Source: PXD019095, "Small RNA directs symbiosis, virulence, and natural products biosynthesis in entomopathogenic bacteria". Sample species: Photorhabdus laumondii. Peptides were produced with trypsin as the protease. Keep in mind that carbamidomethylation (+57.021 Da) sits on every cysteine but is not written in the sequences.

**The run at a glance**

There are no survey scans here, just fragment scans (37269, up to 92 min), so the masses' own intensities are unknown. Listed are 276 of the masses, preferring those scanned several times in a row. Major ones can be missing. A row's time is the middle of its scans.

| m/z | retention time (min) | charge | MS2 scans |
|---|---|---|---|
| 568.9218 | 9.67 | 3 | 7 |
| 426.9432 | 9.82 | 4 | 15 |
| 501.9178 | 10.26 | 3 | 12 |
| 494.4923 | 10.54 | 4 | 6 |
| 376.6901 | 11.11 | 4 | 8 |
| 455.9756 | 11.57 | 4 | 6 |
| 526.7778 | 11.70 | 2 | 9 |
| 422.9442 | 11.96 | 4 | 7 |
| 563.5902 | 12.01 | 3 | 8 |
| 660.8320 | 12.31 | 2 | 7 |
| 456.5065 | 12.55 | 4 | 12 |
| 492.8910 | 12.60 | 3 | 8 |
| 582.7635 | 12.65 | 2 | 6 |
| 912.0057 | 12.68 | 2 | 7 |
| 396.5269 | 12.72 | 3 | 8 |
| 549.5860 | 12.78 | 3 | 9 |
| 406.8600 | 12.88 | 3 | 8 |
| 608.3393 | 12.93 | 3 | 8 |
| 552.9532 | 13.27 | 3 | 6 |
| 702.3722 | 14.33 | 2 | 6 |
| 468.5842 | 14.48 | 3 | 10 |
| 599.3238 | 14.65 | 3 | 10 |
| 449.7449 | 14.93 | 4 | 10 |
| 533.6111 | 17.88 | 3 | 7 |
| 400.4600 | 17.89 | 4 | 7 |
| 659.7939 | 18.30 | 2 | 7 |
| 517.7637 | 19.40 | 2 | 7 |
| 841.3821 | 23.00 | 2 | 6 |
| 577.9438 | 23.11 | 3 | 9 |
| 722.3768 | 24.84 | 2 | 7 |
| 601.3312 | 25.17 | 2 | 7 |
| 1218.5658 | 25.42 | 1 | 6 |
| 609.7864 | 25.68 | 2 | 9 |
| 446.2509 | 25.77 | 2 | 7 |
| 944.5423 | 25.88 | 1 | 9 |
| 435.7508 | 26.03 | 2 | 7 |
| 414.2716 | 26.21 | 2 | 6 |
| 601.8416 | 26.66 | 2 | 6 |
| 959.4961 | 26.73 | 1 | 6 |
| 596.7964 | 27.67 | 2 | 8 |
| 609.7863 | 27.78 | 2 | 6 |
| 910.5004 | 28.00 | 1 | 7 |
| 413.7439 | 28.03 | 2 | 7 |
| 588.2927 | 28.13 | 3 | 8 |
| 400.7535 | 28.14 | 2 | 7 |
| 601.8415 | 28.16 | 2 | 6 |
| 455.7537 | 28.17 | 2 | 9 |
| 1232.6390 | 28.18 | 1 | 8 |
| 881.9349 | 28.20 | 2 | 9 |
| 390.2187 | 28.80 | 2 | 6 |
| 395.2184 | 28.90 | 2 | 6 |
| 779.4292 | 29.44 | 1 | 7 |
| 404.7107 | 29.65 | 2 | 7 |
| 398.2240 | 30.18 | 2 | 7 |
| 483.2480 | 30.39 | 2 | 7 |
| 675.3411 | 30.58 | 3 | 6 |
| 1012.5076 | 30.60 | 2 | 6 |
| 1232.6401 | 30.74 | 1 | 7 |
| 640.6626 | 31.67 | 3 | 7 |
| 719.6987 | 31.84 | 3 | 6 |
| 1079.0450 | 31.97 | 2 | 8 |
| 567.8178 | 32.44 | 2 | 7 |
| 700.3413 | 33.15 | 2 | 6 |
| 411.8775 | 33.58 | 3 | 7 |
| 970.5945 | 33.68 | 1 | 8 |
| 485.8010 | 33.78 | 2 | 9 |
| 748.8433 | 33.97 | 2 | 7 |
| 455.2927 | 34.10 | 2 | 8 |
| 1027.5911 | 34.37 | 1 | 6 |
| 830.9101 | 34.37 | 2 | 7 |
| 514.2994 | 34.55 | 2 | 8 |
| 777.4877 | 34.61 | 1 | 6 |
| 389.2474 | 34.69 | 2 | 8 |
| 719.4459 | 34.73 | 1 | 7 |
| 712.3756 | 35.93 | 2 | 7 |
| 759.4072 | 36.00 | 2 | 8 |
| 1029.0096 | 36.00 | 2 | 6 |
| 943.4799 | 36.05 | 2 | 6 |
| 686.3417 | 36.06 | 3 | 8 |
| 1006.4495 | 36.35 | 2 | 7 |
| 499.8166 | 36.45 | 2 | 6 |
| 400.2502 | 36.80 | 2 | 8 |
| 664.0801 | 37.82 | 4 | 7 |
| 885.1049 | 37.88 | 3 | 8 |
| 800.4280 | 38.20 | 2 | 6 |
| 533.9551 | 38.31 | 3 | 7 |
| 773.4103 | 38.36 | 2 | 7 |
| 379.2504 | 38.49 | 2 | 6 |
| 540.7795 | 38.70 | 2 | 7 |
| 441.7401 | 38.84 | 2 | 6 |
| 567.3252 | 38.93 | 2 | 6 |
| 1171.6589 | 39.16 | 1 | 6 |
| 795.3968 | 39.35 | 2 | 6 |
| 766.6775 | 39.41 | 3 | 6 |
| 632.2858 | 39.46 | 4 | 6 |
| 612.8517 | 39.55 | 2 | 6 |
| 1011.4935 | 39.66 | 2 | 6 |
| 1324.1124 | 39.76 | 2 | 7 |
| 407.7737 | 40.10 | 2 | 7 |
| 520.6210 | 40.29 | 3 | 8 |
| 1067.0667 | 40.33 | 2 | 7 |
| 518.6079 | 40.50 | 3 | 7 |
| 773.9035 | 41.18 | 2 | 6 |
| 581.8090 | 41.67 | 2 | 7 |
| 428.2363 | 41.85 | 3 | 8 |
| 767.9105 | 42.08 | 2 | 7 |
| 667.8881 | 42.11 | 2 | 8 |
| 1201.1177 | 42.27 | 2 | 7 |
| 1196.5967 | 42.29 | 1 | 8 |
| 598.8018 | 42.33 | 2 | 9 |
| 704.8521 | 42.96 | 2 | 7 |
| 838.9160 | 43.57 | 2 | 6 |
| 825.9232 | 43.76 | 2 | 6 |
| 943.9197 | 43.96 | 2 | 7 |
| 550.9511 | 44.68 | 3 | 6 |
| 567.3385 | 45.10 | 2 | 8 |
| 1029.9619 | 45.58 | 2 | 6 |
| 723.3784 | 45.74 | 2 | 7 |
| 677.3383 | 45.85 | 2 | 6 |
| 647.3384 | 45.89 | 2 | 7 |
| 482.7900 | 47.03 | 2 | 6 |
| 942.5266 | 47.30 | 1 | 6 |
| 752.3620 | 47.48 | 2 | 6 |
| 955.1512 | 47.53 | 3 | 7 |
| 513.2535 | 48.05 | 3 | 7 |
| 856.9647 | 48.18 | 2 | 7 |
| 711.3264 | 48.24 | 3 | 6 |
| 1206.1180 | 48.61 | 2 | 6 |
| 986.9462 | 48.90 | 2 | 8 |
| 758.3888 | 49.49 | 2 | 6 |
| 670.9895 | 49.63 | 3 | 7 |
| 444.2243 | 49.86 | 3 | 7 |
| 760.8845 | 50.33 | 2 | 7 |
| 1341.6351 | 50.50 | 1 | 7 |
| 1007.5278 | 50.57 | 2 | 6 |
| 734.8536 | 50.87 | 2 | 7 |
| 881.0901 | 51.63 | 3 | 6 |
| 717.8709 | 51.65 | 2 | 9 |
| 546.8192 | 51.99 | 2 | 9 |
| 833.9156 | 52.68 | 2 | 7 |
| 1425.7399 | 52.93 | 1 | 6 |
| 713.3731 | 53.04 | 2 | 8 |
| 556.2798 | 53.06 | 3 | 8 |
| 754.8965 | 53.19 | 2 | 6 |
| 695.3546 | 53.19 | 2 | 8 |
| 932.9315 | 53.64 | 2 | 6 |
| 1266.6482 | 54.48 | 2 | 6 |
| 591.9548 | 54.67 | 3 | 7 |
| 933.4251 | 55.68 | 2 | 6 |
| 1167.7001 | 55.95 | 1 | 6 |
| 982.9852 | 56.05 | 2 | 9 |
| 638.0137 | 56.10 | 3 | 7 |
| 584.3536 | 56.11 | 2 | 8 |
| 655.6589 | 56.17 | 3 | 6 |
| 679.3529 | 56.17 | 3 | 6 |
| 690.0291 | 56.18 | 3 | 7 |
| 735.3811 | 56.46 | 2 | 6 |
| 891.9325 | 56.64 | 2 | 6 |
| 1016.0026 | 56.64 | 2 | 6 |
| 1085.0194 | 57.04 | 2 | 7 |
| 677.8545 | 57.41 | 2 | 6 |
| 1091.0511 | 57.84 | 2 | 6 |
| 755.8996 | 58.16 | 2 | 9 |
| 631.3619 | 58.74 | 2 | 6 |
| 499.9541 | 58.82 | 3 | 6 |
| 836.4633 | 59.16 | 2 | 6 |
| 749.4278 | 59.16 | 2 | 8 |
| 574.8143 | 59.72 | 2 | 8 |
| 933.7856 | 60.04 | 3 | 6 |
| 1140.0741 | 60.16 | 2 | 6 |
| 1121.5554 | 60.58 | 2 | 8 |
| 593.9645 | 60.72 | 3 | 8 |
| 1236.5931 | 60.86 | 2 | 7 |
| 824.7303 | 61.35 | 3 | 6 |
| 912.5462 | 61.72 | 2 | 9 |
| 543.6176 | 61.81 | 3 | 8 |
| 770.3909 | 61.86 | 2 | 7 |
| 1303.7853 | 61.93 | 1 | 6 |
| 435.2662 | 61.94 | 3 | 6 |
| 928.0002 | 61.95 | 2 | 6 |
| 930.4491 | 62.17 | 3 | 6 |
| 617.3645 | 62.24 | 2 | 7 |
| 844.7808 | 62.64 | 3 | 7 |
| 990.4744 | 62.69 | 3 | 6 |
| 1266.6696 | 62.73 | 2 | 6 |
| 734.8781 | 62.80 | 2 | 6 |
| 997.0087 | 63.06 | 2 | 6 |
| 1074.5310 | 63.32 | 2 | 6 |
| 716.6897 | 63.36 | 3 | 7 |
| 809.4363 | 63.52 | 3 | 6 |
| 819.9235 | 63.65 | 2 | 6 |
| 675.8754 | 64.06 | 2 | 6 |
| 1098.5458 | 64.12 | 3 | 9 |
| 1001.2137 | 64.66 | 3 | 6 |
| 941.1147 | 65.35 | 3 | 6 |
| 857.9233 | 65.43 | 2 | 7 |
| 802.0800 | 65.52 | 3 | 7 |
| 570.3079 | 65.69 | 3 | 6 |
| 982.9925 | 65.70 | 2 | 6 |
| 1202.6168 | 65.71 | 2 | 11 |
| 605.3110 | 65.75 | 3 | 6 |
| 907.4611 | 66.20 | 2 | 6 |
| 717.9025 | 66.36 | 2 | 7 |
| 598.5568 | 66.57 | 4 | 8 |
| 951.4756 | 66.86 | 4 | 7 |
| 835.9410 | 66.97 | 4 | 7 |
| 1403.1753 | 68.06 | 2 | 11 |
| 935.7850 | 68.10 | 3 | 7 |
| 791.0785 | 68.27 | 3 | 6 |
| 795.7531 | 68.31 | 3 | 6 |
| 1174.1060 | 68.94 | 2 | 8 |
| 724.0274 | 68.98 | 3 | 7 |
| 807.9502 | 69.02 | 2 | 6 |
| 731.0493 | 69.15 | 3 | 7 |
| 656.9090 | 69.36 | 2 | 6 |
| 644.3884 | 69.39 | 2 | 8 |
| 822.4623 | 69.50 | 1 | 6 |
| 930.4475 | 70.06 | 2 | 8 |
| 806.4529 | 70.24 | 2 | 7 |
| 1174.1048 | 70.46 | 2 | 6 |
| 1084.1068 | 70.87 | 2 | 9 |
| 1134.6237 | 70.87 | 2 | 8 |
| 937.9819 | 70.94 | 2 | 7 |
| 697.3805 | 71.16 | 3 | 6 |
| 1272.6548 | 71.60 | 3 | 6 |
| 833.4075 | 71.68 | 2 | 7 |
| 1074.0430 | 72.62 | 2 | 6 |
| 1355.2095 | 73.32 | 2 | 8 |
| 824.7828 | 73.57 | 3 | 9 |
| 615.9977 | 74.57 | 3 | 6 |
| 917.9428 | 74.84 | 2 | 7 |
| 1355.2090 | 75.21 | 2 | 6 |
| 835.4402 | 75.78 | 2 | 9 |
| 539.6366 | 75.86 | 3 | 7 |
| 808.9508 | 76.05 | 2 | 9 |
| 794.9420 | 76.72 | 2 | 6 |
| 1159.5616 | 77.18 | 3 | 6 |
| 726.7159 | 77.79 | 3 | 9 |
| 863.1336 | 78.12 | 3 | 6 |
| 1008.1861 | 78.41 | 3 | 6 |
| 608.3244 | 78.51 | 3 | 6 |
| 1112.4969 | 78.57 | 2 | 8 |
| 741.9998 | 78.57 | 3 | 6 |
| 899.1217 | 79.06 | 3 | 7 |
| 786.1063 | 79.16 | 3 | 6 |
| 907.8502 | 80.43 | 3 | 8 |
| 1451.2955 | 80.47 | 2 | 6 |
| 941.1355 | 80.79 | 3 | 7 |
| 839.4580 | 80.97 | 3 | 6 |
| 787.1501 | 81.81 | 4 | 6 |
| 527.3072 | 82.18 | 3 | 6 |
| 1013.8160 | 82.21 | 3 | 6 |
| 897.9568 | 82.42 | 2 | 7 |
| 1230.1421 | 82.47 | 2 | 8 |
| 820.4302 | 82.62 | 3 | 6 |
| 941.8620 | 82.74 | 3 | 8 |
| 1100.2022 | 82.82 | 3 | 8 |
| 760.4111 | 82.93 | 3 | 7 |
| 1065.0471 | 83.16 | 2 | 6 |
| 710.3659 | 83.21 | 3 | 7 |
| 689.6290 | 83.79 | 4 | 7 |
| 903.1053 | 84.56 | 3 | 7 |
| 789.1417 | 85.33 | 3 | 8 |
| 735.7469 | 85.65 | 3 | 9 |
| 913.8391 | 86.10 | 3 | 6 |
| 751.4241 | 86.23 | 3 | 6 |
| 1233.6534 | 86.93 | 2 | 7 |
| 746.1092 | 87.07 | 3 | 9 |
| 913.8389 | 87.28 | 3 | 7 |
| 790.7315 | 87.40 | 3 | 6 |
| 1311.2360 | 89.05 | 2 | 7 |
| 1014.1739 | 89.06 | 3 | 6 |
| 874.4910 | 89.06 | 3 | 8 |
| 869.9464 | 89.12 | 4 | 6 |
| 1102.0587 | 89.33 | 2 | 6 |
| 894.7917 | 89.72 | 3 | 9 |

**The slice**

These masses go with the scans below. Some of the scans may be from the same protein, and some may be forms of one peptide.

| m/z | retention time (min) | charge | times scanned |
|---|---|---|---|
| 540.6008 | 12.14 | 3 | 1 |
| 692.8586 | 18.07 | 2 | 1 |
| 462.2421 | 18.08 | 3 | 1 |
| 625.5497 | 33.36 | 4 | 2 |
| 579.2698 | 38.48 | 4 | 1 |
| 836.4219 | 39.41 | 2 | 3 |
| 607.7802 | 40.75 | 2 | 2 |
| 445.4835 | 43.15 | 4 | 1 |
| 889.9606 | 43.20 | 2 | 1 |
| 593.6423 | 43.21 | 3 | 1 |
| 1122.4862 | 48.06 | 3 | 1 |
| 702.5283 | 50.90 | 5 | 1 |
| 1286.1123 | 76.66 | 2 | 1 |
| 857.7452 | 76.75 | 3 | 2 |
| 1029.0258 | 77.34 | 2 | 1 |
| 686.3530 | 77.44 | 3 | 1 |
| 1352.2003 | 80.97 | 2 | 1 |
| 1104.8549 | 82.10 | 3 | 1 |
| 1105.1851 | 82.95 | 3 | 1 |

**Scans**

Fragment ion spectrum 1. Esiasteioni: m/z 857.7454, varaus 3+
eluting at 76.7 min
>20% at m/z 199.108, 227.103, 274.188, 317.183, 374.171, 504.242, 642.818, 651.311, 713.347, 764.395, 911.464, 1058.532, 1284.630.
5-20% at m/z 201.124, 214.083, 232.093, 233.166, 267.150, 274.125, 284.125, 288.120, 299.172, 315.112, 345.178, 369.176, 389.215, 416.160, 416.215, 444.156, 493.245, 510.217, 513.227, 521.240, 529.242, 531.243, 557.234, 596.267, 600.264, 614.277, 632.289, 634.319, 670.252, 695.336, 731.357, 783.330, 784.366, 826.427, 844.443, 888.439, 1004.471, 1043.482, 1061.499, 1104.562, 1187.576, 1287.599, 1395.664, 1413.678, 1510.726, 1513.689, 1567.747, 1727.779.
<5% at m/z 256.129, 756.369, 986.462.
Proposed peptide: SSGIADTVLCGPEPEFFLFDDVR, 99%
Source protein: Glutamine synthetase (GPY51_07720, A0A6L9JLZ0)
Explained peaks: int. PE-28 (199.108), int. TV (201.124), b3-18 (214.083), int. PE (227.103), b3 (232.093), int. LC (274.125), y2 (274.188), int. GPE (284.125), int. ADT (288.120), int. CGP (315.112), a4 (317.183), b4 (345.178), int. PEF (374.171), y3 (389.215), b5 (416.215), int. CGPE (444.156), y4 (504.242), b6-18 (513.227), int. PEFF (521.240), b6 (531.243), int. PEPEF (600.264), b7-18 (614.277), b7 (632.289), int. PEFFL (634.319), y10^2 (642.818), y5 (651.311), b8-18 (713.347), b8 (731.357), y6 (764.395), b9-18 (826.427), b9 (844.443), y7 (911.464), b10-18 (986.462), b10 (1004.471), b11-18 (1043.482), y8 (1058.532), b11 (1061.499), y9 (1187.576), y10 (1284.630), b13 (1287.599), y11-18 (1395.664), y11 (1413.678), y12 (1510.726), b15 (1513.689), y13 (1567.747), y14 (1727.779)

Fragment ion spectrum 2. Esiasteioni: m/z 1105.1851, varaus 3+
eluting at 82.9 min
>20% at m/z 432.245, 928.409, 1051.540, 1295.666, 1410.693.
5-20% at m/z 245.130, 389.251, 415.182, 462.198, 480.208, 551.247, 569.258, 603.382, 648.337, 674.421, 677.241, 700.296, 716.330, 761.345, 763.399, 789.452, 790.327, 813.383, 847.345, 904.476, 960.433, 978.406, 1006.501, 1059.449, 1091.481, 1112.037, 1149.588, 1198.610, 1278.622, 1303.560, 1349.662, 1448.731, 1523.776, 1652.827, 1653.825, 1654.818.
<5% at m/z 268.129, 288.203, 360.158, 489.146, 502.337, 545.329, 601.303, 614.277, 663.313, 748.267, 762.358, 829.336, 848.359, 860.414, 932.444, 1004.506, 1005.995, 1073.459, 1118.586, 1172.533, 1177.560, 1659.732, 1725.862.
Proposed peptide: GIN[Deamidated]ESDMVLMPDPSTAMLDPFFDDATLTLR, 90%
Source protein: Glutamine synthetase (GPY51_07720, A0A6L9JLZ0)
Explained peaks: int. LM (245.130), b3-18 (268.129), y2 (288.203), int. MLD (360.158), y3 (389.251), b4 (415.182), y4 (502.337), int. PDPSTA (569.258), int. PSTAML (601.303), y5 (603.382), y11^2 (648.337), y6 (674.421), y7 (789.452), b8-18 (829.336), b8 (847.345), b8 13C (848.359), y8 (904.476), a9 (932.444), b9 (960.433), y18^2 (1005.995), y18^2 13C (1006.501), y9 (1051.540), b10-18 (1073.459), b10 (1091.481), y20^2 (1112.037), y21^2 (1177.560), y10 (1198.610), y11-17 (1278.622), y11 (1295.666), b12 (1303.560), y12 (1410.693), y13 (1523.776), y14 (1654.818), b16 (1659.732), y15 (1725.862)

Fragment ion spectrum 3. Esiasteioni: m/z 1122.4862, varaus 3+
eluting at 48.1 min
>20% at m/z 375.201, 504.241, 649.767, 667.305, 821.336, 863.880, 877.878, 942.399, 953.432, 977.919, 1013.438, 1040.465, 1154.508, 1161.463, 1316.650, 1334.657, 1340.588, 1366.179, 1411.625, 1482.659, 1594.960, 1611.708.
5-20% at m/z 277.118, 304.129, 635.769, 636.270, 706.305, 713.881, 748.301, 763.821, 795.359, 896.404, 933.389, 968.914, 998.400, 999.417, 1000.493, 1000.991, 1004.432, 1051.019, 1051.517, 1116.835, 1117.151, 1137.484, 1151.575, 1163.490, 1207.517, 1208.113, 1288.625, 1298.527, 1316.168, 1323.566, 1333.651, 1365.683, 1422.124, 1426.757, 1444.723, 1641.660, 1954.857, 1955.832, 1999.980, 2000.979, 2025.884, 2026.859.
Proposed peptide: FSSAMSHSYYHIDDIEAAWNSGTQYEGGNK, 99%
Source protein: Glutamine synthetase (GPY51_07720, A0A6L9JLZ0)
Explained peaks: b3-18 (304.129), y4 (375.201), y5 (504.241), b11^2 (649.767), y6 (667.305), b12^2 (706.305), b7 (748.301), b13^2 (763.821), y7 (795.359), b14^2 (821.336), b15^2 (877.878), y8 (896.404), b16-18^2 (933.389), b16^2 (942.399), y9 (953.432), b17-18^2 (968.914), b17^2 (977.919), b9 (998.400), b9 13C (999.417), b18-18^2 (1004.432), b18^2 (1013.438), y10 (1040.465), y11-17 (1137.484), y11 (1154.508), b10 (1161.463), b20^2 (1163.490), b11 (1298.527), y12-17 (1323.566), y12 (1340.588), b12 (1411.625), y14 (1482.659), y15 (1611.708), b14 (1641.660), b18 (2025.884), b18 13C (2026.859)

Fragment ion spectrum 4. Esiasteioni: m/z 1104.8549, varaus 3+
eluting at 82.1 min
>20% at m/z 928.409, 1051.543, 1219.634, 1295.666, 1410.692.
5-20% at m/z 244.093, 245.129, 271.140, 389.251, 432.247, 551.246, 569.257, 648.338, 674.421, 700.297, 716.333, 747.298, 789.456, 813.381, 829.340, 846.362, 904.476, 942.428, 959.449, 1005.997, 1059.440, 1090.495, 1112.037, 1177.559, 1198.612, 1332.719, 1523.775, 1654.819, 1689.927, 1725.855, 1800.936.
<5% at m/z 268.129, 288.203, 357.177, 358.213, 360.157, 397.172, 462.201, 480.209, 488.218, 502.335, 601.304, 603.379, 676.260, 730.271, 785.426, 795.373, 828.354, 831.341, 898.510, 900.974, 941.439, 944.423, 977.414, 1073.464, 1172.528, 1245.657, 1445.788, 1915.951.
Compared with scan 2, this peptide measures about 0.99 Da lighter. The peaks in common include that scan's y11^2, y12, y13, y14, y15, y18^2, y20^2 and y21^2. Moved by the same mass: that scan's b8 to 846.362, b9 to 959.449, b10 to 1090.495.
Proposed peptide: GINESDMVLMPDPSTAMLDPFFDDATLTLR, 99%
Source protein: Glutamine synthetase (GPY51_07720, A0A6L9JLZ0)
Explained peaks: int. NE (244.093), int. LM (245.129), b3-17 (268.129), y2 (288.203), int. INE (357.177), int. MLD (360.157), y3 (389.251), b4-17 (397.172), int. PSTAM (488.218), y4 (502.335), int. PDPSTA (569.257), int. PSTAML (601.304), y5 (603.379), y11^2 (648.338), y6 (674.421), b7-17 (730.271), b7 (747.298), b8-18 (828.354), b8-17 (829.340), b8 (846.362), y8 (904.476), b9-18 (941.439), b9-17 (942.428), b9 (959.449), y18^2 (1005.997), y9 (1051.543), b10-17 (1073.464), b10 (1090.495), y20^2 (1112.037), y21^2 (1177.559), y10 (1198.612), y11 (1295.666), y12 (1410.692), y13 (1523.775), y14 (1654.819), y15 (1725.855)

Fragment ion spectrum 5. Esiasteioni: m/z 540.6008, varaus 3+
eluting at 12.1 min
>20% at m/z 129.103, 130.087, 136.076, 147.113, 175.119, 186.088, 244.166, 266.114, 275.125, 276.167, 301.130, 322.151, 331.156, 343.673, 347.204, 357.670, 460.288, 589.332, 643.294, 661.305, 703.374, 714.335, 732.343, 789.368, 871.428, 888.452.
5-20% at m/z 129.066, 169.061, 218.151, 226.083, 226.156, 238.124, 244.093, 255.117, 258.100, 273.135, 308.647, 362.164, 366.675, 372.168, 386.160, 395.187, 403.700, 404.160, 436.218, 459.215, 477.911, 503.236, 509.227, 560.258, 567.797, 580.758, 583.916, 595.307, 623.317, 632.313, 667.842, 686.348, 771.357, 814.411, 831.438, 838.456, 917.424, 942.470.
Proposed peptide: HHEVGTAGQNEIATR, 99%
Source protein: Glutamine synthetase (GPY51_07720, A0A6L9JLZ0)
Explained peaks: int. AG (129.066), y1 (175.119), int. GQ (186.088), int. NE-18 (226.083), int. NE (244.093), b2 (275.125), y2 (276.167), b6-18^2 (322.151), b6^2 (331.156), y6-17^2 (343.673), y3 (347.204), b7-18^2 (357.670), b7^2 (366.675), b3-18 (386.160), b8^2 (395.187), y8-17^2 (436.218), b9^2 (459.215), y4 (460.288), b4 (503.236), b5 (560.258), b11^2 (580.758), y5 (589.332), b6-18 (643.294), b6 (661.305), y6-17 (686.348), y6 (703.374), b7-18 (714.335), b7 (732.343), b8-18 (771.357), b8 (789.368), y7-17 (814.411), y7 (831.438), y8-17 (871.428), y8 (888.452), b9 (917.424), y9-17 (942.470)

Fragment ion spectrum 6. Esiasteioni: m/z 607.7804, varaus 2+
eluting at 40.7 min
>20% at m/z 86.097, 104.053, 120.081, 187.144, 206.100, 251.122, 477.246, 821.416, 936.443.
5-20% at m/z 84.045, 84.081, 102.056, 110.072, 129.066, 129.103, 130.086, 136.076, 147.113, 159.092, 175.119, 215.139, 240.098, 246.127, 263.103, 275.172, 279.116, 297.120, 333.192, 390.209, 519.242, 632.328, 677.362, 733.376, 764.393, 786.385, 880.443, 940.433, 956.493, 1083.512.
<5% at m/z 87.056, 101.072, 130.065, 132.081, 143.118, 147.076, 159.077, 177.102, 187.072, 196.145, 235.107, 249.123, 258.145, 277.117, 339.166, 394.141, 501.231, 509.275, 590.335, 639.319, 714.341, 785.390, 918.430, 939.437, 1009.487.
Proposed peptide: MFDGSSISGWK, 99%
Source protein: Glutamine synthetase (GPY51_07720, A0A6L9JLZ0)
Explained peaks: K-17 immonium (84.081), L/I immonium (86.097), M immonium (104.053), F immonium (120.081), y1-18 (129.103), y1-17 (130.086), y1 (147.113), W immonium (159.092), int. FD-28 (235.107), a2 (251.122), int. ISG (258.145), int. FD (263.103), b2 (279.116), y2 (333.192), b3 (394.141), y4 (477.246), y5 (590.335), y6 (677.362), y7 (764.393), y8 (821.416), y9-18 (918.430), y9 (936.443), y10 (1083.512)

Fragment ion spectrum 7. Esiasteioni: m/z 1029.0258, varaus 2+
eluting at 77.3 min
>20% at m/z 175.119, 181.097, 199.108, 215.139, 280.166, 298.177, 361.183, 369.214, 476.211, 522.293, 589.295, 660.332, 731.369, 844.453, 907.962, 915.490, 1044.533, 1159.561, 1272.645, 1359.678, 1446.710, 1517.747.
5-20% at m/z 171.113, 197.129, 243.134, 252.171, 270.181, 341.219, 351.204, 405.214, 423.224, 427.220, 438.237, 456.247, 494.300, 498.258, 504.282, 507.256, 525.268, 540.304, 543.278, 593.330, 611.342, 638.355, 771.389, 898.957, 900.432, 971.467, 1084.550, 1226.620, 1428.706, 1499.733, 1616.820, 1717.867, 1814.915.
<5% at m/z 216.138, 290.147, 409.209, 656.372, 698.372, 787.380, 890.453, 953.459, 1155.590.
Proposed peptide: EIPTVASSLDEALAALDADR, 99%
Source protein: Glutamine synthetase (GPY51_07720, A0A6L9JLZ0)
Explained peaks: int. VA (171.113), y1 (175.119), int. PT-18 (181.097), int. PT (199.108), a2 (215.139), b2 (243.134), int. PTV-18 (280.166), y2 (290.147), int. PTV (298.177), y3 (361.183), int. PTVA (369.214), b4-18 (423.224), int. PTVAS (456.247), y4 (476.211), b5-18 (522.293), b5 (540.304), int. PTVASS (543.278), y5 (589.295), b6-18 (593.330), b6 (611.342), y6 (660.332), b7 (698.372), y7 (731.369), y8 (844.453), y18-18^2 (898.957), y18^2 (907.962), y9 (915.490), y10 (1044.533), y11 (1159.561), y12 (1272.645), y13 (1359.678), y14-18 (1428.706), y14 (1446.710), y15-18 (1499.733), y15 (1517.747), y16 (1616.820), y17 (1717.867), y18 (1814.915)

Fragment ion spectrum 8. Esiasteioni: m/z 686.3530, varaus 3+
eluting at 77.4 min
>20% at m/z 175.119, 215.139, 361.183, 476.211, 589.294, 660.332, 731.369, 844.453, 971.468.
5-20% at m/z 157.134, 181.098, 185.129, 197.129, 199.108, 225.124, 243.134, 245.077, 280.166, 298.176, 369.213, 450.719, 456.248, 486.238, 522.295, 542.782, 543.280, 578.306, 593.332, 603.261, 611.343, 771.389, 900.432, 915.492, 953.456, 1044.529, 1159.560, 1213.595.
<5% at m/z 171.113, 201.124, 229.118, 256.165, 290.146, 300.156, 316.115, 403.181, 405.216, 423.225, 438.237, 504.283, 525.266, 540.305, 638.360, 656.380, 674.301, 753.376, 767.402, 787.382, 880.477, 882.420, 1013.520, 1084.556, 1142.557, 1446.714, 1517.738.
The same neutral mass as scan 7, at another charge and at about the same time. Shared peaks include that scan's y6, y7, y8, y9, y10, y11, y14 and y15.
Proposed peptide: EIPTVASSLDEALAALDADR, 99%
Source protein: Glutamine synthetase (GPY51_07720, A0A6L9JLZ0)
Explained peaks: int. AL-28 (157.134), int. VA (171.113), y1 (175.119), y3^2 (181.098), int. AL (185.129), int. PT (199.108), int. TV (201.124), a2 (215.139), b2-18 (225.124), int. LD (229.118), b2 (243.134), int. DE (245.077), int. ALA (256.165), int. PTV-18 (280.166), y2 (290.146), int. PTV (298.176), int. ALD (300.156), int. DEA (316.115), y3 (361.183), int. PTVA (369.213), int. SSLD (403.181), b4-18 (423.225), int. PTVAS (456.248), y4 (476.211), b5-18 (522.295), b5 (540.305), int. PTVASS (543.280), y5 (589.294), b6-18 (593.332), b6 (611.343), y6 (660.332), y7 (731.369), y8 (844.453), b9-18 (880.477), y9 (915.492), b10 (1013.520), y10 (1044.529), b11 (1142.557), y11 (1159.560), b12 (1213.595), y14 (1446.714), y15 (1517.738)

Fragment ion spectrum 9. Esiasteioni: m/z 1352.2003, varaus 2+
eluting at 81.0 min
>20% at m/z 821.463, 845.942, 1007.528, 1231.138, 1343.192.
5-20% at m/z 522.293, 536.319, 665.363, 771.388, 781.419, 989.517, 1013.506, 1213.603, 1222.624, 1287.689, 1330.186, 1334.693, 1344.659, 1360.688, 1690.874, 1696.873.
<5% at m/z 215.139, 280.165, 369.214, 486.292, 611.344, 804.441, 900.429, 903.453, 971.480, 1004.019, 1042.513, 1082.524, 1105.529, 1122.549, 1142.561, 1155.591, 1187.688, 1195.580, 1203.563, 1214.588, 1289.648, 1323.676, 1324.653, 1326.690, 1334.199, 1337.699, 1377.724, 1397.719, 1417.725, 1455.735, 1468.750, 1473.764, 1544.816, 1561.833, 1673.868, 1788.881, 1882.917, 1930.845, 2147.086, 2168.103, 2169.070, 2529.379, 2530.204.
Relative to scan 8, this peptide measures about 646.35 Da heavier. Recurring here: that scan's b6, b10, b11 and b12. Moved by the same mass: scan 8's y1 to 821.463 (y6 here), y3 to 1007.528 (y8 here), y4 to 1122.549 (y9 here), y7 to 1377.724 (y12 here), y9 to 1561.833 (y14 here).
Proposed peptide: EIPTVASSLDEALAALDADREFLTR, 99%
Source protein: Glutamine synthetase (GPY51_07720, A0A6L9JLZ0)
Explained peaks: a2 (215.139), int. PTVA (369.214), b5-18 (522.293), y4 (536.319), b6 (611.344), y5 (665.363), y14^2 (781.419), y6-17 (804.441), y6 (821.463), y15^2 (845.942), y16^2 (903.453), y8-18 (989.517), y8 (1007.528), b10 (1013.506), y20^2 (1082.524), y9-17 (1105.529), y9 (1122.549), b11 (1142.561), b12-18 (1195.580), b12 (1213.603), b23^2 (1214.588), y23-17^2 (1222.624), y23^2 (1231.138), y24^2 (1287.689), y11-17 (1289.648), b13 (1326.690), p-18^2 (1343.192), y12-17 (1360.688), y12 (1377.724), b14 (1397.719), b15 (1468.750), y13-17 (1473.764), y14-17 (1544.816), y14 (1561.833), y15-17 (1673.868), y15 (1690.874), b17 (1696.873), y16-17 (1788.881), b19 (1882.917), y20-17 (2147.086), b21 (2168.103)

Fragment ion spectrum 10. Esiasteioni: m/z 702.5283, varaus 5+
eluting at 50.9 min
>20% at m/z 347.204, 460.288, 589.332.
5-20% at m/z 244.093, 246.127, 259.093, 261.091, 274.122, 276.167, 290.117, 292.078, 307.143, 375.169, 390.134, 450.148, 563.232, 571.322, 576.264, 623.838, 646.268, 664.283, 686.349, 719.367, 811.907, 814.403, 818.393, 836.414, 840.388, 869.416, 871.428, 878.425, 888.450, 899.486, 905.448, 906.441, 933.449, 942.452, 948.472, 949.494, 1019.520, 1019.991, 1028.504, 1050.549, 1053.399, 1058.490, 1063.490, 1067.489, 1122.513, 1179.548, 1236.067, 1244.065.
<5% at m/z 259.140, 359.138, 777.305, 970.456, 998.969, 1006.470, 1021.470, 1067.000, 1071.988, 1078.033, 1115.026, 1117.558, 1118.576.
Against scan 5, this peptide measures about 1888.82 Da heavier. Shared peaks include that scan's y2, y3, y4, y5 and y8.
Proposed peptide: SAMCLTMEEMGLVVEAHHHEVGTAGQNEIATR, 90%
Source protein: Glutamine synthetase (GPY51_07720, A0A6L9JLZ0)
Explained peaks: int. NE (244.093), int. CL-28 (246.127), int. EE (259.093), y2-17 (259.140), int. ME (261.091), int. CL (274.122), y2 (276.167), b3 (290.117), int. MC (292.078), y3 (347.204), int. CLT (375.169), int. MEE (390.134), b4 (450.148), y4 (460.288), b5 (563.232), y5-18 (571.322), y5 (589.332), b6-18 (646.268), b6 (664.283), y6-17 (686.349), b7-18 (777.305), y7-17 (814.403), y8-17 (871.428), y8 (888.450), y18-17^2 (970.456), y19-17^2 (1019.991), y19^2 (1028.504), b9 (1053.399), y20^2 (1078.033), y11 (1117.558), y11 13C (1118.576)

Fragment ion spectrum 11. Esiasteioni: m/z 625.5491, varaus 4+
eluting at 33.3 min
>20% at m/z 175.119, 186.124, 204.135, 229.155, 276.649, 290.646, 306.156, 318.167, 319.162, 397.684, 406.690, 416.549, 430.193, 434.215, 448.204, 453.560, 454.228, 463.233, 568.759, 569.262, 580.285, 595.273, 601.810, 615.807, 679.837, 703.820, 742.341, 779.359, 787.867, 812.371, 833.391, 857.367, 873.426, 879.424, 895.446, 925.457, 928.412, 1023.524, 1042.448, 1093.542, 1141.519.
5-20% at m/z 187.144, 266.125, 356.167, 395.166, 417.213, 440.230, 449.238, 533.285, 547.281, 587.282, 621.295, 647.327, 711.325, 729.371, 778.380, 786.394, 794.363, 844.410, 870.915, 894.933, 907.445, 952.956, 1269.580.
Proposed peptide: GKEQHMTIPAHQVNADFFEDGK, 99%
Source protein: Glutamine synthetase (GPY51_07720, A0A6L9JLZ0)
Explained peaks: b2 (186.124), y2 (204.135), int. QH (266.125), b5^2 (290.646), int. PAH (306.156), y3 (319.162), b6^2 (356.167), int. EQH (395.166), b7-18^2 (397.684), b7^2 (406.690), y4-18 (430.193), int. PAHQ (434.215), y4 (448.204), b12^3 (453.560), b8-18^2 (454.228), b8^2 (463.233), int. PAHQV (533.285), b10^2 (547.281), b5 (580.285), y5 (595.273), b11^2 (615.807), p-17^4 (621.295), int. PAHQVN (647.327), b12^2 (679.837), y12^2 (703.820), b6 (711.325), b13^2 (729.371), y6 (742.341), y14-17^2 (779.359), b14^2 (786.394), y14^2 (787.867), b7-18 (794.363), b7 (812.371), y15^2 (844.410), y7 (857.367), b16-17^2 (870.915), b16^2 (879.424), y16^2 (894.933), y16^2 13C (895.446), b8-18 (907.445), b8 (925.457), y8 (928.412), b17^2 (952.956), y9 (1042.448), b10 (1093.542), y10 (1141.519), y11 (1269.580)

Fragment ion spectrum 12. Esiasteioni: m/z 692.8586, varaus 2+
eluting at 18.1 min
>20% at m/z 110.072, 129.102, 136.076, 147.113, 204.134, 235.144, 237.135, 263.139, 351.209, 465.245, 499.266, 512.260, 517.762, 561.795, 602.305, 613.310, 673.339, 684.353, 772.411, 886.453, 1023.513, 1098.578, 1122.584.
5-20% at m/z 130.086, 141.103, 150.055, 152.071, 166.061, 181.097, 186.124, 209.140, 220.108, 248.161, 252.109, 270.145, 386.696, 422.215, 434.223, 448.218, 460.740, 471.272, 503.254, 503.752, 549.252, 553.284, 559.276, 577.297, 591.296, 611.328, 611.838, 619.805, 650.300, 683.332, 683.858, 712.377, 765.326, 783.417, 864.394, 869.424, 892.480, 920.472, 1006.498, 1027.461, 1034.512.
Proposed peptide: YVVHNVAHNFGK, 99%
Source protein: Glutamine synthetase (GPY51_07720, A0A6L9JLZ0)
Explained peaks: H immonium (110.072), y1-18 (129.102), y1-17 (130.086), Y immonium (136.076), y1 (147.113), y2-18 (186.124), y2 (204.134), int. VH-28 (209.140), a2 (235.144), int. VH (237.135), int. HN (252.109), b2 (263.139), int. HNVA (422.215), y4-17 (448.218), b8^2 (460.740), y4 (465.245), a4 (471.272), b4 (499.266), y9^2 (512.260), b9^2 (517.762), y10-17^2 (553.284), y10^2 (561.795), b10^2 (591.296), y5 (602.305), y11^2 (611.328), y11^2 13C (611.838), b5 (613.310), b11^2 (619.805), y6 (673.339), p-18^2 (683.858), p-17^2 (684.353), b6 (712.377), y7 (772.411), b7 (783.417), y8-17 (869.424), y8 (886.453), a8 (892.480), b8 (920.472), y9 (1023.513), b9 (1034.512), y10 (1122.584)

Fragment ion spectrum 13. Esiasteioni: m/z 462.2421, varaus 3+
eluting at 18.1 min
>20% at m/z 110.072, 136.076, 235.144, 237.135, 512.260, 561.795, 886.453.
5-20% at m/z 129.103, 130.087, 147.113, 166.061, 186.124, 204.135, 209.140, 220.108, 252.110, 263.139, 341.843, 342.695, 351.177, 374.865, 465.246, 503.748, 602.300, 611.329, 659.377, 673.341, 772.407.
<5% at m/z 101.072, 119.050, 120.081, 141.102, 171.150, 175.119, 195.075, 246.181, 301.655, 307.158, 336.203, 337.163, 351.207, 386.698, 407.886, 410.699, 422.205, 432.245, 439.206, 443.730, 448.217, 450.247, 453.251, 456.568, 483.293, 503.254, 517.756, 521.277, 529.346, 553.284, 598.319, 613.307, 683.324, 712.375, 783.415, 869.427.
The same neutral mass as scan 12, in a different charge state and at about the same time. Shared peaks include scan 12's y4, y5, y6, y7, y8, y9^2, y10^2 and y11^2.
Proposed peptide: YVVHNVAHNFGK, 99%
Source protein: Glutamine synthetase (GPY51_07720, A0A6L9JLZ0)
Explained peaks: H immonium (110.072), F immonium (120.081), y1-18 (129.103), y1-17 (130.087), Y immonium (136.076), y1 (147.113), y2-18 (186.124), y2 (204.135), int. VH-28 (209.140), a2 (235.144), int. VH (237.135), int. HN (252.110), b2 (263.139), y5^2 (301.655), b5^2 (307.158), int. VVH (336.203), y9^3 (341.843), int. VHN (351.177), y3 (351.207), y10^3 (374.865), y11^3 (407.886), y8^2 (443.730), y4-17 (448.217), int. VVHN (450.247), p-17^3 (456.568), y4 (465.246), y9-17^2 (503.748), y9^2 (512.260), b9^2 (517.756), y10-17^2 (553.284), y10^2 (561.795), y5 (602.300), y11^2 (611.329), b5 (613.307), y6 (673.341), b6 (712.375), y7 (772.407), b7 (783.415), y8-17 (869.427), y8 (886.453)

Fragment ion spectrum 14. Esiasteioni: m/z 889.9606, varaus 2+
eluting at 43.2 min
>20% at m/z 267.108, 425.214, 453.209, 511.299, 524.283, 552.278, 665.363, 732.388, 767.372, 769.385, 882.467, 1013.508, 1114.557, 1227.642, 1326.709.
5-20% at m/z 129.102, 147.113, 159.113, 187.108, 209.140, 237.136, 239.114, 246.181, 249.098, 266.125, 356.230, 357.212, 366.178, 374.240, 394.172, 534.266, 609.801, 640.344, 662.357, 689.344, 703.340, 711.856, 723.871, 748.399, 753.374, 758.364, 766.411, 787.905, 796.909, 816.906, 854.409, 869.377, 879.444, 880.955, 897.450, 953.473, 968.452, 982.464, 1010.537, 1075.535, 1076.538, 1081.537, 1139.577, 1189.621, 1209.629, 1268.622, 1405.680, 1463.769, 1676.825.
Proposed peptide: SVEHVLTMIEEHQVK, 99%
Source protein: Glutamine synthetase (GPY51_07720, A0A6L9JLZ0)
Explained peaks: y1-18 (129.102), y1 (147.113), a2 (159.113), b2 (187.108), int. HV-28 (209.140), int. HV (237.136), int. EH-28 (239.114), y2 (246.181), int. EH-18 (249.098), int. HQ (266.125), int. EH (267.108), y3-18 (356.230), y3-17 (357.212), int. VEH (366.178), y3 (374.240), a4 (425.214), b4 (453.209), y4 (511.299), a5 (524.283), b5-18 (534.266), b5 (552.278), y5 (640.344), b6 (665.363), b12^2 (703.340), y12-17^2 (723.871), y12^2 (732.388), b7-18 (748.399), b13-18^2 (758.364), b7 (766.411), b13^2 (767.372), y6 (769.385), y13-18^2 (787.905), y13^2 (796.909), b14^2 (816.906), b8-18 (879.444), p-18^2 (880.955), y7 (882.467), b8 (897.450), b9 (1010.537), y8 (1013.508), y9 (1114.557), b10 (1139.577), y10-18 (1209.629), y10 (1227.642), b11 (1268.622), y11 (1326.709), b12 (1405.680), y12 (1463.769)

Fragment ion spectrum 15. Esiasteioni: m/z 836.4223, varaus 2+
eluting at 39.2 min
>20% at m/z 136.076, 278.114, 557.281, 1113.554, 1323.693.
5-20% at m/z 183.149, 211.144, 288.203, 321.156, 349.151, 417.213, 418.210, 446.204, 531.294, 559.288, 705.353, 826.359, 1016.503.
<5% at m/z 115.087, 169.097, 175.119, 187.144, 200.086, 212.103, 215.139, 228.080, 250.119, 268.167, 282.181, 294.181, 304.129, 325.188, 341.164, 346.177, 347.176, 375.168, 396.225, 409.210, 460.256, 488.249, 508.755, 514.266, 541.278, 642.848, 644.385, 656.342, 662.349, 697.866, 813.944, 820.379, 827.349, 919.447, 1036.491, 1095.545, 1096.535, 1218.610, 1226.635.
Proposed peptide: GGYAPLPPVDSSQDLR, 99%
Source protein: Glutamine synthetase (GPY51_07720, A0A6L9JLZ0)
Explained peaks: Y immonium (136.076), int. AP (169.097), y1 (175.119), int. PL-28 (183.149), int. PL (211.144), a3 (250.119), b3 (278.114), int. APL (282.181), y2 (288.203), int. PPV (294.181), a4 (321.156), b4 (349.151), int. PPVD (409.210), a5 (418.210), b5 (446.204), y9^2 (508.755), y4-17 (514.266), y4 (531.294), b6-18 (541.278), y10^2 (557.281), b6 (559.288), b7 (656.342), y12^2 (662.349), y13^2 (697.866), y6 (705.353), y7 (820.379), y8 (919.447), y9 (1016.503), y10-18 (1095.545), y10-17 (1096.535), y10 (1113.554), y11 (1226.635), y12 (1323.693)

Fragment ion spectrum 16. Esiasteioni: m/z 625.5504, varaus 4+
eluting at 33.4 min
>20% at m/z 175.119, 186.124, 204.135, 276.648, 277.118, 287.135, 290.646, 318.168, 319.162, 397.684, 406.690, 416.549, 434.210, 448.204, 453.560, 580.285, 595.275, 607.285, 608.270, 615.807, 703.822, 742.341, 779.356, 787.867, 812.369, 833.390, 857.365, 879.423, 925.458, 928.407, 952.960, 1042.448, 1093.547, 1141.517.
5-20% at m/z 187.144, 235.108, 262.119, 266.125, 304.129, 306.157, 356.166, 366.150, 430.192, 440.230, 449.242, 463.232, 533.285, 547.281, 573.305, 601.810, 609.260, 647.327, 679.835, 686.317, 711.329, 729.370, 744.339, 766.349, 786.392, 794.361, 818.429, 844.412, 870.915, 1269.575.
Same precursor as scan 11 and at about the same time. Recurring here: that scan's y7, y8, y9, y10, y11, y12^2, y14^2 and y15^2.
Proposed peptide: GKEQHMTIPAHQVNADFFEDGK, 99%
Source protein: Glutamine synthetase (GPY51_07720, A0A6L9JLZ0)
Explained peaks: b2 (186.124), y2 (204.135), int. QH (266.125), int. FE (277.118), b5^2 (290.646), int. PAH (306.157), y3 (319.162), b6^2 (356.166), b7-18^2 (397.684), b7^2 (406.690), y4-18 (430.192), int. PAHQ (434.210), y4 (448.204), b12^3 (453.560), b8^2 (463.232), int. PAHQV (533.285), b10^2 (547.281), b5 (580.285), y5 (595.275), b11^2 (615.807), int. PAHQVN (647.327), b12^2 (679.835), y18^3 (686.317), y12^2 (703.822), b6 (711.329), b13^2 (729.370), y6 (742.341), y14-17^2 (779.356), b14^2 (786.392), y14^2 (787.867), b7-18 (794.361), b7 (812.369), y15^2 (844.412), y7 (857.365), b16-17^2 (870.915), b16^2 (879.423), b8 (925.458), y8 (928.407), b17^2 (952.960), y9 (1042.448), b10 (1093.547), y10 (1141.517), y11 (1269.575)

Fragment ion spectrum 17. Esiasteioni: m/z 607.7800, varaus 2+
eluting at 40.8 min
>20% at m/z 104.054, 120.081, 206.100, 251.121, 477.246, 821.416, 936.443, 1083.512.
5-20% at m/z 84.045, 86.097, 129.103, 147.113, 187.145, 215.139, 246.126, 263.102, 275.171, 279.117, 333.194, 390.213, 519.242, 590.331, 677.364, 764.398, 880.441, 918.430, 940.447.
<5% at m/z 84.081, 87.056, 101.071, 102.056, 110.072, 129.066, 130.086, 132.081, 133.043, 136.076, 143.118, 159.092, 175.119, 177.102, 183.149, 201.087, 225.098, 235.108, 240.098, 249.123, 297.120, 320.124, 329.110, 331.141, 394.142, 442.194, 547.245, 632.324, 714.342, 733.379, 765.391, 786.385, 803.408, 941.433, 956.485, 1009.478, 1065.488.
Same precursor as scan 6 and at about the same time. Shared peaks include scan 6's y2, y4, y5, y6, y7, y8, y9 and y10.
Proposed peptide: MFDGSSISGWK, 99%
Source protein: Glutamine synthetase (GPY51_07720, A0A6L9JLZ0)
Explained peaks: K-17 immonium (84.081), L/I immonium (86.097), M immonium (104.054), F immonium (120.081), y1-18 (129.103), y1-17 (130.086), y1 (147.113), W immonium (159.092), int. FD-28 (235.108), a2 (251.121), int. FD (263.102), b2 (279.117), int. FDG (320.124), int. SGW (331.141), y2 (333.194), y3 (390.213), b3 (394.142), y4 (477.246), y5 (590.331), y6 (677.364), y7 (764.398), y7 13C (765.391), y8-18 (803.408), y8 (821.416), y9-18 (918.430), y9 (936.443), y10 (1083.512)

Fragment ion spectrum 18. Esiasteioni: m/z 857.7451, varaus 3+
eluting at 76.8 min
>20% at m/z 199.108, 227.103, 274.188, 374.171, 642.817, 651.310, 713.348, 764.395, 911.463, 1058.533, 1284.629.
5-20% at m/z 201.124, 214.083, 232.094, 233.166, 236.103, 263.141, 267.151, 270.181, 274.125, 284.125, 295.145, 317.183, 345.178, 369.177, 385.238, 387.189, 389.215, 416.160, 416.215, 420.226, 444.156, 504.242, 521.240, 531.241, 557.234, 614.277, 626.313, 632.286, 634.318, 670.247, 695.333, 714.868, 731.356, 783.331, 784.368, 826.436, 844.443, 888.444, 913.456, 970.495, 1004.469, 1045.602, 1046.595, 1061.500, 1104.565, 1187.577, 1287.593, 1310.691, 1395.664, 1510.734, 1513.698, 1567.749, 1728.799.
The same precursor as scan 1 and at about the same time. Shared peaks include scan 1's y6, y7, y8, y9, y10, y10^2, y12 and y13.
Proposed peptide: SSGIADTVLCGPEPEFFLFDDVR, 99%
Source protein: Glutamine synthetase (GPY51_07720, A0A6L9JLZ0)
Explained peaks: int. PE-28 (199.108), int. TV (201.124), b3-18 (214.083), int. PE (227.103), b3 (232.094), int. FF-28 (267.151), int. LC (274.125), y2 (274.188), int. GPE (284.125), int. FF (295.145), a4 (317.183), b4 (345.178), int. PEF (374.171), int. ADTV (387.189), y3 (389.215), b5 (416.215), int. CGPE (444.156), y4 (504.242), int. PEFF (521.240), b6 (531.241), b7-18 (614.277), b7 (632.286), int. PEFFL (634.318), y10^2 (642.817), y5 (651.310), b8-18 (713.348), b8 (731.356), y6 (764.395), b9-18 (826.436), b9 (844.443), y7 (911.463), b10 (1004.469), y8 (1058.533), b11 (1061.500), y9 (1187.577), y10 (1284.629), b13 (1287.593), y11-18 (1395.664), y12 (1510.734), b15 (1513.698), y13 (1567.749)

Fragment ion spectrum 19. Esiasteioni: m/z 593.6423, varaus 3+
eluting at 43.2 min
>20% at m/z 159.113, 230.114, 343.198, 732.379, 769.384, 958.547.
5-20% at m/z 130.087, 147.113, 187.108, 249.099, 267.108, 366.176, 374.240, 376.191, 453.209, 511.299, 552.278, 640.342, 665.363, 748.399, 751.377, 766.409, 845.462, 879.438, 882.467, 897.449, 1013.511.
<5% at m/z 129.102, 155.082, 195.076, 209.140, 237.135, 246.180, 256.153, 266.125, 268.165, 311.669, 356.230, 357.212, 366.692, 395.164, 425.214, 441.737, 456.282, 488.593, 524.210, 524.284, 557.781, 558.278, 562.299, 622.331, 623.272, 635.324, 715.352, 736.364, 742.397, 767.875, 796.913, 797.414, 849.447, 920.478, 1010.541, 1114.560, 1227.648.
The same neutral mass as scan 14, in a different charge state and at about the same time. Recurring here: that scan's y4, y5, y6, y7, y8, y9, y10 and y13^2.
Proposed peptide: SVEHVLTMIEEHQVK, 99%
Source protein: Glutamine synthetase (GPY51_07720, A0A6L9JLZ0)
Explained peaks: y1-18 (129.102), y1-17 (130.087), y1 (147.113), a2 (159.113), b2 (187.108), int. HV-28 (209.140), int. HV (237.135), y2 (246.180), int. EH-18 (249.099), y4^2 (256.153), int. HQ (266.125), int. EH (267.108), y5-18^2 (311.669), y3-18 (356.230), y3-17 (357.212), int. VEH (366.176), y3 (374.240), y6-18^2 (376.191), int. EHQ (395.164), a4 (425.214), y7^2 (441.737), b4 (453.209), y12^3 (488.593), y4 (511.299), int. EEHQ (524.210), a5 (524.284), b5 (552.278), y9^2 (557.781), y9^2 13C (558.278), y5-18 (622.331), y5 (640.342), b6 (665.363), b7-18 (748.399), y6-18 (751.377), b7 (766.409), y6 (769.384), y13^2 (796.913), y13^2 13C (797.414), b8-18 (879.438), y7 (882.467), b8 (897.449), b9 (1010.541), y8 (1013.511), y9 (1114.560), y10 (1227.648)
Probable second peptide in the scan: TQLLPGFANAR, 2+, precursor 594.33. Ions: b2 (230.114), b3 (343.198), b4 (456.282), y6 (635.324), y7 (732.379), y8 (845.462), y9 (958.547)

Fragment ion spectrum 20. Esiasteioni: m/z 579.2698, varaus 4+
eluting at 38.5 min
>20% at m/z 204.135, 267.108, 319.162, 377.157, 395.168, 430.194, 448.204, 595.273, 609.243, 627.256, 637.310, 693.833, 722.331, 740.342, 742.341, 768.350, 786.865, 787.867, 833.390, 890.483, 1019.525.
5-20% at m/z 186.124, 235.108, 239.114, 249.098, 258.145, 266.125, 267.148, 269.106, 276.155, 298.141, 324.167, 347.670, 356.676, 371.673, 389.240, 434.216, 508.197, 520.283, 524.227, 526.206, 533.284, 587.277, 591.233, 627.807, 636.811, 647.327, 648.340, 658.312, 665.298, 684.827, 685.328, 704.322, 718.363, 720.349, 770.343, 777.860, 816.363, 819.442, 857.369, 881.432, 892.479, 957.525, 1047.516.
Relative to scan 11, this peptide measures about 185.12 Da lighter. Recurring here: that scan's y2, y3, y4, y5, y6, y7 and y14^2. Moved by the same mass, divided by the ion's charge: that scan's b5 to 395.168 (b3 here), b6 to 526.206 (b4 here), b7 to 627.256 (b5 here), b8 to 740.342 (b6 here), b12^2 to 587.277 (b10^2 here).
Proposed peptide: EQHMTIPAHQVNADFFEDGK, 98%
Source protein: Glutamine synthetase (GPY51_07720, A0A6L9JLZ0)
Explained peaks: y2-18 (186.124), y2 (204.135), int. QH (266.125), int. HM (269.106), y5^2 (298.141), y3 (319.162), y6^2 (371.673), b3-18 (377.157), b3 (395.168), y4-18 (430.194), int. PAHQ (434.216), y4 (448.204), b4-18 (508.197), b4 (526.206), int. PAHQV (533.284), b10^2 (587.277), y5 (595.273), b5-18 (609.243), b5 (627.256), b11-18^2 (627.807), b11^2 (636.811), int. PAHQVN (647.327), int. PAHQVN 13C (648.340), b12-18^2 (684.827), b12-18^2 13C (685.328), b12^2 (693.833), b18^3 (704.322), b13-18^2 (720.349), b6-18 (722.331), b6 (740.342), y6 (742.341), b14-18^2 (777.860), b14^2 (786.865), y14^2 (787.867), y7 (857.369)
Probable second peptide in the scan: HEAWLMLEK, 2+, precursor 578.79. Ions: b2 (267.108), y2 (276.155), y3 (389.240), y4 (520.283), b4 (524.227), b5 (637.310), b6 (768.350), y6 (819.442), b7 (881.432), y7 (890.483), y8 (1019.525)

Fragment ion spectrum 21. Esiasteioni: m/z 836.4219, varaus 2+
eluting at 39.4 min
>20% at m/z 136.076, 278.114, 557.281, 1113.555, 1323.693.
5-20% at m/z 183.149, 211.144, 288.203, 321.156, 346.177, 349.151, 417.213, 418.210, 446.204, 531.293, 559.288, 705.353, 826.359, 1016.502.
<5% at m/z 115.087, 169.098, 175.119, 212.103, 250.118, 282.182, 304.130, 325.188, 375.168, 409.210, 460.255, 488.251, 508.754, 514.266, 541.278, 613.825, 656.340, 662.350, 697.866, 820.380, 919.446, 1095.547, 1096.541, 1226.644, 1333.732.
The same precursor as scan 15 and at about the same time. The peaks in common include that scan's y9, y9^2, y10, y10^2, y11, y12, y12^2 and y13^2.
Proposed peptide: GGYAPLPPVDSSQDLR, 99%
Source protein: Glutamine synthetase (GPY51_07720, A0A6L9JLZ0)
Explained peaks: Y immonium (136.076), int. AP (169.098), y1 (175.119), int. PL-28 (183.149), int. PL (211.144), a3 (250.118), b3 (278.114), int. APL (282.182), y2 (288.203), a4 (321.156), b4 (349.151), int. PPVD (409.210), a5 (418.210), b5 (446.204), y9^2 (508.754), y4-17 (514.266), y4 (531.293), b6-18 (541.278), y10^2 (557.281), b6 (559.288), y11^2 (613.825), b7 (656.340), y12^2 (662.350), y13^2 (697.866), y6 (705.353), y7 (820.380), y8 (919.446), y9 (1016.502), y10-18 (1095.547), y10-18 13C (1096.541), y10 (1113.555), y11 (1226.644), y12 (1323.693)

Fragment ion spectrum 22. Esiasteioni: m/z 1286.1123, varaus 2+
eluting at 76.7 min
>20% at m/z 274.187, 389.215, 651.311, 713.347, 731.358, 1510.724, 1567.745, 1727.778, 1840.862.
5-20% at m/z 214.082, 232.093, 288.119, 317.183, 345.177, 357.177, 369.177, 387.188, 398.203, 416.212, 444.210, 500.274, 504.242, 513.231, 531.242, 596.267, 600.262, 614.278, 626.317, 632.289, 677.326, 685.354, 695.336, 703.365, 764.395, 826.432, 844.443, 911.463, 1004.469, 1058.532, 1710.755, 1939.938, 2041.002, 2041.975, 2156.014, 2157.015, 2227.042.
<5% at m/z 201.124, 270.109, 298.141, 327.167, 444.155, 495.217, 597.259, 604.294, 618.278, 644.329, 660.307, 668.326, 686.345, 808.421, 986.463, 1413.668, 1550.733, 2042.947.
The same neutral mass as scan 18, at another charge and at about the same time. Recurring here: that scan's y3, y4, y5, y6, y7, y8, y12 and y13.
Proposed peptide: SSGIADTVLCGPEPEFFLFDDVR, 99%
Source protein: Glutamine synthetase (GPY51_07720, A0A6L9JLZ0)
Explained peaks: int. TV (201.124), b3-18 (214.082), b3 (232.093), int. ADT-18 (270.109), y2 (274.187), int. ADT (288.119), a4 (317.183), b4-18 (327.167), b4 (345.177), int. GIAD (357.177), int. ADTV (387.188), y3 (389.215), b5-18 (398.203), b5 (416.212), int. CGPE (444.155), y4 (504.242), b6-18 (513.231), b6 (531.242), int. PEPEF (600.262), a7 (604.294), b7-18 (614.278), b7 (632.289), y5 (651.311), a8 (703.365), b8-18 (713.347), b8 (731.358), y6 (764.395), b9-18 (826.432), b9 (844.443), y7 (911.463), b10-18 (986.463), b10 (1004.469), y8 (1058.532), y11 (1413.668), y12 (1510.724), y13 (1567.745), y14-17 (1710.755), y14 (1727.778), y15 (1840.862), y16 (1939.938), y18 (2156.014), y18 13C (2157.015), y19 (2227.042)

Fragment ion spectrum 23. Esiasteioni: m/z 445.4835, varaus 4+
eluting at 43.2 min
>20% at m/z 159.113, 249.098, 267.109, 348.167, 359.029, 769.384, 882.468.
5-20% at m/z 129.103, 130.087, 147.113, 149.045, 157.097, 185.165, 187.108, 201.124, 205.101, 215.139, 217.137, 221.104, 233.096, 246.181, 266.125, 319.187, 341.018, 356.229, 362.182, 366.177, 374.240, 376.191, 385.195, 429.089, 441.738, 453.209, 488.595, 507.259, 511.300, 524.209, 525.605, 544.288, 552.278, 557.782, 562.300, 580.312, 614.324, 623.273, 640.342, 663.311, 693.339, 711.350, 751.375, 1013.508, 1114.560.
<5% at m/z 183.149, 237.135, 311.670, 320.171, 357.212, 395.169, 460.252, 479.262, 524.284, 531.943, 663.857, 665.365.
Same neutral mass as scan 19, at another charge and at about the same time. Recurring here: that scan's y5, y6, y7, y7^2, y8, y9, y9^2 and y12^3.
Proposed peptide: SVEHVLTMIEEHQVK, 99%
Source protein: Glutamine synthetase (GPY51_07720, A0A6L9JLZ0)
Explained peaks: y1-18 (129.103), y1-17 (130.087), y1 (147.113), a2 (159.113), b2 (187.108), int. TM-28 (205.101), int. LT (215.139), int. TM (233.096), int. HV (237.135), y2 (246.181), int. EH-18 (249.098), int. HQ (266.125), int. EH (267.109), y5-18^2 (311.670), int. VEH-18 (348.167), y3-18 (356.229), y3-17 (357.212), int. VEH (366.177), y3 (374.240), y6-18^2 (376.191), y6^2 (385.195), int. EHQ (395.169), y7^2 (441.738), b4 (453.209), int. EHVL (479.262), y12^3 (488.595), y8^2 (507.259), y4 (511.300), int. EEHQ (524.209), a5 (524.284), b5 (552.278), y9^2 (557.782), y10^2 (614.324), y5 (640.342), y11^2 (663.857), b6 (665.365), y6-18 (751.375), y6 (769.384), y7 (882.468), y8 (1013.508), y9 (1114.560)

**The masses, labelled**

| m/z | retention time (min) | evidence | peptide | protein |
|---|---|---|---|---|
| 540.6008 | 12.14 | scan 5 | HHEVGTAGQNEIATR | Glutamine synthetase (A0A6L9JLZ0) |
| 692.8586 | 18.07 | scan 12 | YVVHNVAHNFGK | Glutamine synthetase (A0A6L9JLZ0) |
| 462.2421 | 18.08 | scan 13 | YVVHNVAHNFGK | Glutamine synthetase (A0A6L9JLZ0) |
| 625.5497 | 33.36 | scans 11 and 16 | GKEQHMTIPAHQVNADFFEDGK | Glutamine synthetase (A0A6L9JLZ0) |
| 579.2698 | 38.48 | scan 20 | EQHMTIPAHQVNADFFEDGK | Glutamine synthetase (A0A6L9JLZ0) |
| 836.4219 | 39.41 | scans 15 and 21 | GGYAPLPPVDSSQDLR | Glutamine synthetase (A0A6L9JLZ0) |
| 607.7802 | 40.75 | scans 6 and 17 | MFDGSSISGWK | Glutamine synthetase (A0A6L9JLZ0) |
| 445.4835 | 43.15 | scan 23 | SVEHVLTMIEEHQVK | Glutamine synthetase (A0A6L9JLZ0) |
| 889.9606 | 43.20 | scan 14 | SVEHVLTMIEEHQVK | Glutamine synthetase (A0A6L9JLZ0) |
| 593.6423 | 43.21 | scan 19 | SVEHVLTMIEEHQVK | Glutamine synthetase (A0A6L9JLZ0) |
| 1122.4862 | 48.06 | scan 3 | FSSAMSHSYYHIDDIEAAWNSGTQYEGGNK | Glutamine synthetase (A0A6L9JLZ0) |
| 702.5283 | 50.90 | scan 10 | SAMCLTMEEMGLVVEAHHHEVGTAGQNEIATR | Glutamine synthetase (A0A6L9JLZ0) |
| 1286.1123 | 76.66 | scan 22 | SSGIADTVLCGPEPEFFLFDDVR | Glutamine synthetase (A0A6L9JLZ0) |
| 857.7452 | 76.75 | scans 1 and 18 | SSGIADTVLCGPEPEFFLFDDVR | Glutamine synthetase (A0A6L9JLZ0) |
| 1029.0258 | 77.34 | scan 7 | EIPTVASSLDEALAALDADR | Glutamine synthetase (A0A6L9JLZ0) |
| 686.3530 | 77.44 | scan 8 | EIPTVASSLDEALAALDADR | Glutamine synthetase (A0A6L9JLZ0) |
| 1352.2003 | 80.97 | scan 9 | EIPTVASSLDEALAALDADREFLTR | Glutamine synthetase (A0A6L9JLZ0) |
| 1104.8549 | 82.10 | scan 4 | GINESDMVLMPDPSTAMLDPFFDDATLTLR | Glutamine synthetase (A0A6L9JLZ0) |
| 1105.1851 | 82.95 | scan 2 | GIN[Deamidated]ESDMVLMPDPSTAMLDPFFDDATLTLR | Glutamine synthetase (A0A6L9JLZ0) |

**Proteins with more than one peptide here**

- Scans 1, 2, 3, 4, 5, 6, 7, 8, 9, 10, 11, 12, 13, 14, 15, 16, 17, 18, 19, 20, 21, 22 and 23: 13 peptides of Glutamine synthetase (GPY51_07720, A0A6L9JLZ0). These scans cover residues 2-16, 27-89, 118-170, 178-225, 241-252 and 407-431 of its 469 residues.